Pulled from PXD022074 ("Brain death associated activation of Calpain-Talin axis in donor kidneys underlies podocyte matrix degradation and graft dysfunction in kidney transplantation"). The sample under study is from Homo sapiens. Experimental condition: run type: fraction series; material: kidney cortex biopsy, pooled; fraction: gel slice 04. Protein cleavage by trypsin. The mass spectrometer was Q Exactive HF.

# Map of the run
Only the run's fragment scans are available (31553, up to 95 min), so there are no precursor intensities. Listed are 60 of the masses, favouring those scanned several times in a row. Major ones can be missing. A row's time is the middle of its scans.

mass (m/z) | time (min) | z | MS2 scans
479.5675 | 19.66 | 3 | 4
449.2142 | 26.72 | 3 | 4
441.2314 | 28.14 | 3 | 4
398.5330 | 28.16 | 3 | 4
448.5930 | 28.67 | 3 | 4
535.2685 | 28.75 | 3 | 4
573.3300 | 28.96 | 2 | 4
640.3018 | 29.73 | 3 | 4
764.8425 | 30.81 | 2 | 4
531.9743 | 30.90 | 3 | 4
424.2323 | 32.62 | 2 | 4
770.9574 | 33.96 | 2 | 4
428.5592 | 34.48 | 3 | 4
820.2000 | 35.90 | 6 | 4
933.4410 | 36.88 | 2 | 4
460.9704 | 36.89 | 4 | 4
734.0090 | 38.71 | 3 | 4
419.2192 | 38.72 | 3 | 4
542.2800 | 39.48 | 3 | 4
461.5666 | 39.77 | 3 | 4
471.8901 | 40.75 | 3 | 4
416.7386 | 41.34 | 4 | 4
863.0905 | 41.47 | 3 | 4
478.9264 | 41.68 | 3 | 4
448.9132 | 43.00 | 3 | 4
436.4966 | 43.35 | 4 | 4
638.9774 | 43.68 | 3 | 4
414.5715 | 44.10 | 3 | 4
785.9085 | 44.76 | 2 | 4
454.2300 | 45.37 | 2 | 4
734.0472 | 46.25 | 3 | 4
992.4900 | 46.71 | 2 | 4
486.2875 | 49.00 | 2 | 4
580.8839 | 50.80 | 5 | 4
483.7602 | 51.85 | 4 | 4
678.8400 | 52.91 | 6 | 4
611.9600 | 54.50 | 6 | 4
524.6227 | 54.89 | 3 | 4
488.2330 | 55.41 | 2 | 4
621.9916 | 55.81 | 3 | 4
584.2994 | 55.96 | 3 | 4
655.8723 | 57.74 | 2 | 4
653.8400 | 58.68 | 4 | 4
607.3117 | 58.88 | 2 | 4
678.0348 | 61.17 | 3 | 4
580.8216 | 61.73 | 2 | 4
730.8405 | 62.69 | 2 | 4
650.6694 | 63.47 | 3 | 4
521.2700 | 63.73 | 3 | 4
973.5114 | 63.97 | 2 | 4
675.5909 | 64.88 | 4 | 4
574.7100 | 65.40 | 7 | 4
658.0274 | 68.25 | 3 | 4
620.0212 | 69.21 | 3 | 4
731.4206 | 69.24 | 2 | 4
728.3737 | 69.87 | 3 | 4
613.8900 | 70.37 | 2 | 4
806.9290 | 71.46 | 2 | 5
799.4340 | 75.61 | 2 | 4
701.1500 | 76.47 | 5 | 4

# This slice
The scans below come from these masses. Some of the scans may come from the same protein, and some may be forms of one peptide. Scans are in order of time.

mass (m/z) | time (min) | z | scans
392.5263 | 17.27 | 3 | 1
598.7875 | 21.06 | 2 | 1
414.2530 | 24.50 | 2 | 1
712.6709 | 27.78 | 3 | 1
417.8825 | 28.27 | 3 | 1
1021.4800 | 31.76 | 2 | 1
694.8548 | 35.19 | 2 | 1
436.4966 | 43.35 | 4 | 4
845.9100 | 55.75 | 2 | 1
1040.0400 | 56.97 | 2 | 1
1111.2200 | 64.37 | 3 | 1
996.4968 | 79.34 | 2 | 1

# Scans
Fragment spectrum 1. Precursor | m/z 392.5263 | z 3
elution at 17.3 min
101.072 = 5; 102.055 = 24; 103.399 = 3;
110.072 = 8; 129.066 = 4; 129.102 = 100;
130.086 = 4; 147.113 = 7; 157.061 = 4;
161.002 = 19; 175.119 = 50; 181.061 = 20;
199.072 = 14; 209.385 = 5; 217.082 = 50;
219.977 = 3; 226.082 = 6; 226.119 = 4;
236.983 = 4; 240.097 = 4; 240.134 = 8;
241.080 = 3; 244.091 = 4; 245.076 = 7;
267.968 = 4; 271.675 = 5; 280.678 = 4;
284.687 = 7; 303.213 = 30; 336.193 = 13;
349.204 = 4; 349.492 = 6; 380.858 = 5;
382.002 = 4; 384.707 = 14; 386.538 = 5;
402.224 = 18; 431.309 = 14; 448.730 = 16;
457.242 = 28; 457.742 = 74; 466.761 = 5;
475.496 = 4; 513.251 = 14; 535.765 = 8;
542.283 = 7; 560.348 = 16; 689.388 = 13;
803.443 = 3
Peak assignments: {"175.119": "y1", "303.213": "y2", "431.309": "y3", "560.348": "y4", "280.678": "y4^2", "689.388": "y5", "803.443": "y6", "402.224": "y6^2", "245.076": "b2", "271.675": "y4-18^2", "336.193": "y5-18^2", "457.242": "y7-18^2", "457.742": "y7-17^2", "217.082": "a2", "226.082": "internal NE-18", "244.091": "internal NE", "101.072": "Q immonium", "102.055": "E immonium"}
Top hit: DEQNEEKKR
Conf.: almost certain, 99%

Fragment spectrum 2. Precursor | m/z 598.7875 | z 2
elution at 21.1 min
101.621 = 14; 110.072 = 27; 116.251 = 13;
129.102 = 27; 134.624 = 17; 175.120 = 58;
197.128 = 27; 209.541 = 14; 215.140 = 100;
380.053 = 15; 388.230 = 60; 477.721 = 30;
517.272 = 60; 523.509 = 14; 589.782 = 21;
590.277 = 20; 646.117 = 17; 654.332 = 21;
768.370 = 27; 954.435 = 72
Peak assignments: {"175.120": "y1", "388.230": "y4", "517.272": "y5", "654.332": "y6", "768.370": "y7", "954.435": "y9", "477.721": "y9^2", "215.140": "a2", "589.782": "precursor-18^2", "590.277": "precursor-17^2", "110.072": "H immonium"}
Top hit: EIGENHEAAAR
Conf.: almost certain, 99%

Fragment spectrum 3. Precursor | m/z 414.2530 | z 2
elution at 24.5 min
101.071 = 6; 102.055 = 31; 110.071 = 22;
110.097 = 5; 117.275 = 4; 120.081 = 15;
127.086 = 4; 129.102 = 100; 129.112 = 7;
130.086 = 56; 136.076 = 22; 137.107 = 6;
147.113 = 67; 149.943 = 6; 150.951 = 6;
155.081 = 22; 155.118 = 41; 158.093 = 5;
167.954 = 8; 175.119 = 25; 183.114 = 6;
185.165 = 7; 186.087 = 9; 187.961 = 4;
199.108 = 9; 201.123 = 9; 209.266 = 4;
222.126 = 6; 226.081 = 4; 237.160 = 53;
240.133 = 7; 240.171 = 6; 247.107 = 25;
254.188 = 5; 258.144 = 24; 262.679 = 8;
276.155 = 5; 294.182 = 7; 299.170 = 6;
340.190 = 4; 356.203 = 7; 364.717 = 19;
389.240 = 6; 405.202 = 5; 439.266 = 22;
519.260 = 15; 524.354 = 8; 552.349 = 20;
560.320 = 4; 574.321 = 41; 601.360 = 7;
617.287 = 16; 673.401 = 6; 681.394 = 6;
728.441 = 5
Peak assignments: {"147.113": "y1", "276.155": "y2", "389.240": "y3", "240.133": "b2", "439.266": "b4", "552.349": "b5", "681.394": "b6", "129.102": "y1-18", "130.086": "y1-17", "258.144": "y2-18", "222.126": "b2-18", "524.354": "a5", "101.071": "Q immonium", "102.055": "E immonium"}
Top hit: (pyro)-QKKALEK
Conf.: highly likely, 95%

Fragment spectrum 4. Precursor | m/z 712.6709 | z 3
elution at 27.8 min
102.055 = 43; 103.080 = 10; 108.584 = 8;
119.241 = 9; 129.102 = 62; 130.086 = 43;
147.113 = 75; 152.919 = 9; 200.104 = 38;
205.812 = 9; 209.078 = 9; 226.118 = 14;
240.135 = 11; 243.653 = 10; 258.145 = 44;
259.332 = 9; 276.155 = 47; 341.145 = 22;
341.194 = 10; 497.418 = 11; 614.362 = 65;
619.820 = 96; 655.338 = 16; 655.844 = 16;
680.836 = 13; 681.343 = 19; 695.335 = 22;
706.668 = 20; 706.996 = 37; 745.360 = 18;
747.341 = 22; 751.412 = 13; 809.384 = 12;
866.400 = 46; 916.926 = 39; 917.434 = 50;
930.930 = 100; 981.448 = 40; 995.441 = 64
Peak assignments: {"147.113": "y1", "276.155": "y2", "695.335": "y11^2", "200.104": "b2", "747.341": "b6", "680.836": "b11^2", "745.360": "b12^2", "809.384": "b13^2", "866.400": "b14^2", "930.930": "b15^2", "995.441": "b16^2", "129.102": "y1-18", "130.086": "y1-17", "258.145": "y2-18", "706.668": "precursor-18^3", "706.996": "precursor-17^3", "102.055": "E immonium", "681.343": "b11^2 iso1"}
Top hit: AQFERDLQTRDEQNEEK
Conf.: almost certain, 99%

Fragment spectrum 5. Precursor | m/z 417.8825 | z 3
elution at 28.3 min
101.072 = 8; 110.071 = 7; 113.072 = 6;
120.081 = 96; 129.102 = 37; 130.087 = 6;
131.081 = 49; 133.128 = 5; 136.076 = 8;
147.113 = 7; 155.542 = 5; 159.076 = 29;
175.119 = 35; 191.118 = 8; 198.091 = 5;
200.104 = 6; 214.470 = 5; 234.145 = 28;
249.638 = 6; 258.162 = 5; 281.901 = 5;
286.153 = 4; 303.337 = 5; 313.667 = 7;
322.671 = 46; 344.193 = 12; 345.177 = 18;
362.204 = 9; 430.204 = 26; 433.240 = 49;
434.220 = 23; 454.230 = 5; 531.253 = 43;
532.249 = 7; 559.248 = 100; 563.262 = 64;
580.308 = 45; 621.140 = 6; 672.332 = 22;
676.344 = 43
Peak assignments: {"147.113": "y1", "234.145": "y2", "362.204": "y3", "433.240": "y4", "580.308": "y5", "159.076": "b2", "430.204": "b4", "559.248": "b5", "672.332": "b6", "129.102": "y1-18", "130.087": "y1-17", "344.193": "y3-18", "345.177": "y3-17", "131.081": "a2", "531.253": "a5", "200.104": "internal AQ", "101.072": "Q immonium", "120.081": "F immonium"}
Top hit: ASRDEIFAQSK
Conf.: almost certain, 99%

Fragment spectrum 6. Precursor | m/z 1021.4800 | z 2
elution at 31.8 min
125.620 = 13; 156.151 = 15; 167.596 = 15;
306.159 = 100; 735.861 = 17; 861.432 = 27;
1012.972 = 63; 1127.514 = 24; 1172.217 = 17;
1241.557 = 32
Peak assignments: {"306.159": "y2", "861.432": "y7", "1127.514": "y9", "1241.557": "y10", "735.861": "y12^2", "1012.972": "precursor-17^2"}
Top hit: ALEEETKNHEAQIQDMR
Conf.: highly likely, 90%

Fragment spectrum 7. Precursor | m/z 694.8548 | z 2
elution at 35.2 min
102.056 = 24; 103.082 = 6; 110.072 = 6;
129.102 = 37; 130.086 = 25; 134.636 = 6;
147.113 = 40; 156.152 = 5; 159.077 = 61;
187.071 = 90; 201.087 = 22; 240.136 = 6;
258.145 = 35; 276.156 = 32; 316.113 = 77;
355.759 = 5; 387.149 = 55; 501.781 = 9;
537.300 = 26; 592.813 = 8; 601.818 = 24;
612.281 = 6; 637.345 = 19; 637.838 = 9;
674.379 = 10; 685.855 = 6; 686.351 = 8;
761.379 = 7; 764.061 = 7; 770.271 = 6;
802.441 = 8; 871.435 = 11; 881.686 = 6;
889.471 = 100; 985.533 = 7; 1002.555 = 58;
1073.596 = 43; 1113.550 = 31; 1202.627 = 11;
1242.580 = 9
Peak assignments: {"147.113": "y1", "276.156": "y2", "674.379": "y5", "802.441": "y6", "889.471": "y7", "1002.555": "y8", "501.781": "y8^2", "1073.596": "y9", "537.300": "y9^2", "1202.627": "y10", "601.818": "y10^2", "637.345": "y11^2", "187.071": "b2", "316.113": "b3", "387.149": "b4", "871.435": "b8", "1113.550": "b10", "1242.580": "b11", "129.102": "y1-18", "130.086": "y1-17", "258.145": "y2-18", "985.533": "y8-17", "592.813": "y10-18^2", "159.077": "a2", "685.855": "precursor-18^2", "686.351": "precursor-17^2", "201.087": "internal AE", "102.056": "E immonium"}
Top hit: DAEALSQRLEEK
Conf.: almost certain, 99%

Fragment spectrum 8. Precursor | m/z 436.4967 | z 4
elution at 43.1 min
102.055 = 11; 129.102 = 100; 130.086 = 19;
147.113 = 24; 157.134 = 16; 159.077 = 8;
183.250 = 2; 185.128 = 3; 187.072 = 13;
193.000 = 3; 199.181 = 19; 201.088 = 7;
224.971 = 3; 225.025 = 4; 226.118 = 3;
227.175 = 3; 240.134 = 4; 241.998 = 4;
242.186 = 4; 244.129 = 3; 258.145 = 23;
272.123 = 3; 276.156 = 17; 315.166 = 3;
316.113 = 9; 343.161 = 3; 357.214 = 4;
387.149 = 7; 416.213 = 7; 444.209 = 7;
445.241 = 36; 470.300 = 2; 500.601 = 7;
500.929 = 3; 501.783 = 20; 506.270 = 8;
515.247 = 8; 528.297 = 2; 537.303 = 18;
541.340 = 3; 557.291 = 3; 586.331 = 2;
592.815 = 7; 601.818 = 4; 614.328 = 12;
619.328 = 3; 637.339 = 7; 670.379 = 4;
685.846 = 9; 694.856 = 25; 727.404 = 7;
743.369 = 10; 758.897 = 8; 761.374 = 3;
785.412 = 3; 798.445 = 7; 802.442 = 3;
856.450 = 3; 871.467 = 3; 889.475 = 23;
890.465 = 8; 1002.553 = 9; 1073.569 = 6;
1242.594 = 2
Relative to scan 7, this peptide measures about 354.26 Da heavier. The peaks in common include that scan's y2, y6, y7, y8, y8^2, y9^2, y10^2 and y11^2. Shifted by that mass: that scan's b2 to 541.340 (b5 here), b3 to 670.379 (b6 here).
Peak assignments: {"147.113": "y1", "276.156": "y2", "802.442": "y6", "889.475": "y7", "445.241": "y7^2", "1002.553": "y8", "501.783": "y8^2", "537.303": "y9^2", "601.818": "y10^2", "637.339": "y11^2", "694.856": "y12^2", "758.897": "y13^2", "506.270": "y13^3", "227.175": "b2", "470.300": "b4", "541.340": "b5", "670.379": "b6", "129.102": "y1-18", "130.086": "y1-17", "258.145": "y2-18", "785.412": "y6-17", "871.467": "y7-18", "528.297": "y9-18^2", "592.815": "y10-18^2", "685.846": "y12-18^2", "199.181": "a2", "157.134": "internal AL-28", "159.077": "internal DA-28", "185.128": "internal AL", "187.072": "internal DA", "201.088": "internal AE", "242.186": "internal LK", "244.129": "internal KD", "272.123": "internal AEA", "315.166": "internal KDA", "316.113": "internal DAE", "357.214": "internal LKD", "387.149": "internal DAEA", "444.209": "internal KDAE", "102.055": "E immonium"}
Top hit: LLKDAEALSQRLEEK
Conf.: almost certain, 99%

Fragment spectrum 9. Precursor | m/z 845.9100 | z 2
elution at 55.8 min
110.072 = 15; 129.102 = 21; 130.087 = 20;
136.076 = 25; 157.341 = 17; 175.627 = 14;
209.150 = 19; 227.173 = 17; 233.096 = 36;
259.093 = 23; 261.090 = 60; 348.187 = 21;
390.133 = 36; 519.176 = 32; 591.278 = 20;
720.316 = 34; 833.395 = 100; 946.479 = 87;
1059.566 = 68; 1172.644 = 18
Peak assignments: {"348.187": "y3", "591.278": "y5", "720.316": "y6", "833.395": "y7", "946.479": "y8", "1059.566": "y9", "1172.644": "y10", "261.090": "b2", "390.133": "b3", "519.176": "b4", "129.102": "y1-18", "130.087": "y1-17", "233.096": "a2", "259.093": "internal EE"}
Top hit: MEEEILLLEDQNSK
Conf.: highly likely, 90%

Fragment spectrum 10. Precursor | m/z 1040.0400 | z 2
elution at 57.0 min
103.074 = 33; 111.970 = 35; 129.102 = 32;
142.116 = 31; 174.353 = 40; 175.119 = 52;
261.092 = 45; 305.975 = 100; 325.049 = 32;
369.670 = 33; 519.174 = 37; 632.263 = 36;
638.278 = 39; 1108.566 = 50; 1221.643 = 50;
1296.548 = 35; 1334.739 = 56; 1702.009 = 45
Against scan 9, the neutral mass is about 388.26 Da heavier. Shared peaks include scan 9's b2 and b4. Moved by the same mass: that scan's y6 to 1108.566 (y9 here), y7 to 1221.643 (y10 here), y8 to 1334.739 (y11 here).
Peak assignments: {"1108.566": "y9", "1221.643": "y10", "1334.739": "y11", "261.092": "b2", "519.174": "b4", "632.263": "b5", "129.102": "y1-18"}
Top hit: MEEEILLLEDQNSKFIK
Conf.: highly likely, 90%

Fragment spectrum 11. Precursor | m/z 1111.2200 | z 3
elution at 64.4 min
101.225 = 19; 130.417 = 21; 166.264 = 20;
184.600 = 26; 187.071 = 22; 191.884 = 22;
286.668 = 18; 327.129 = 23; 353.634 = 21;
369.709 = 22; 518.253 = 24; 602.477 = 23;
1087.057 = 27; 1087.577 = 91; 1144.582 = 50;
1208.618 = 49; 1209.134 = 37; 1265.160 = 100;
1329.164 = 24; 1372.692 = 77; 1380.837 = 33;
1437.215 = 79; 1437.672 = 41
Peak assignments: {"1087.057": "y18^2", "1144.582": "y19^2", "1208.618": "y20^2", "1265.160": "y21^2", "1329.164": "y22^2", "1372.692": "y23^2", "1437.215": "y24^2", "187.071": "b2", "327.129": "b4-18"}
Top hit: DAASLESQLQDTQELLQEETRQKLNLSSR selected as M+1
Conf.: about even, 60%

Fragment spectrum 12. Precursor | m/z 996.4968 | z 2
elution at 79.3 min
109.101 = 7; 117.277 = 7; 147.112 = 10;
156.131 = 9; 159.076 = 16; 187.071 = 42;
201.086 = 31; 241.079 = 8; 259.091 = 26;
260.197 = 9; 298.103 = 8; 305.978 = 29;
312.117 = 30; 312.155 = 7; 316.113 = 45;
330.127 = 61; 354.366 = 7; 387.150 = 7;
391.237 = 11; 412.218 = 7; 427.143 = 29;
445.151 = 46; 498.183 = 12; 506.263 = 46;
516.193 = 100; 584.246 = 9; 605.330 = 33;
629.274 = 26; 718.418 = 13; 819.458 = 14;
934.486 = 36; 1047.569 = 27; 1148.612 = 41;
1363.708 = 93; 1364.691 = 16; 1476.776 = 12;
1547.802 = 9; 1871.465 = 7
Peak assignments: {"147.112": "y1", "260.197": "y2", "391.237": "y3", "506.263": "y4", "605.330": "y5", "718.418": "y6", "819.458": "y7", "934.486": "y8", "1047.569": "y9", "1148.612": "y10", "1363.708": "y12", "1476.776": "y13", "187.071": "b2", "316.113": "b3", "445.151": "b4", "516.193": "b5", "629.274": "b6", "298.103": "b3-18", "427.143": "b4-18", "498.183": "b5-18", "159.076": "a2", "201.086": "internal AE", "241.079": "internal EE-18", "259.091": "internal EE", "312.117": "internal AEE-18", "330.127": "internal AEE"}
Top hit: DAEEAISQTIDTIVDMIK
Conf.: almost certain, 99%

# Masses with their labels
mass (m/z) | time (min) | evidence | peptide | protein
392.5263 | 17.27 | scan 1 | DEQNEEKKR | MYH10
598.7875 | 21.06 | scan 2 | EIGENHEAAAR | SPG11
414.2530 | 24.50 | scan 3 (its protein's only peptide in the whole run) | (pyro)-QKKALEK | NUDT16L1 (rests on one peptide)
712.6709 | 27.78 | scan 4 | AQFERDLQTRDEQNEEK | MYH10
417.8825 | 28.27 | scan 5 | ASRDEIFAQSK | MYH10
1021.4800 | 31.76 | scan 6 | ALEEETKNHEAQIQDMR | MYH10
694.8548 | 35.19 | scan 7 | DAEALSQRLEEK | MYH10
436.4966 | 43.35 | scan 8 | LLKDAEALSQRLEEK | MYH10
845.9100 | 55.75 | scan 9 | MEEEILLLEDQNSK | MYH10
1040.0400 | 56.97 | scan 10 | MEEEILLLEDQNSKFIK | MYH10
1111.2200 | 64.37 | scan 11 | DAASLESQLQDTQELLQEETRQKLNLSSR selected as M+1 (uncertain) | MYH10, if the peptide is right
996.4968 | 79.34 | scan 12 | DAEEAISQTIDTIVDMIK | COL6A1

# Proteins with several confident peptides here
- Scans 1, 4, 5, 6, 7, 8, 9 and 10: 8 peptides of Myosin-10 (MYH10, P35580). These scans cover residues 983-999, 1182-1198, 1397-1411, 1574-1592 and 1666-1676 of its 1976 residues. Scan 11 may belong here too.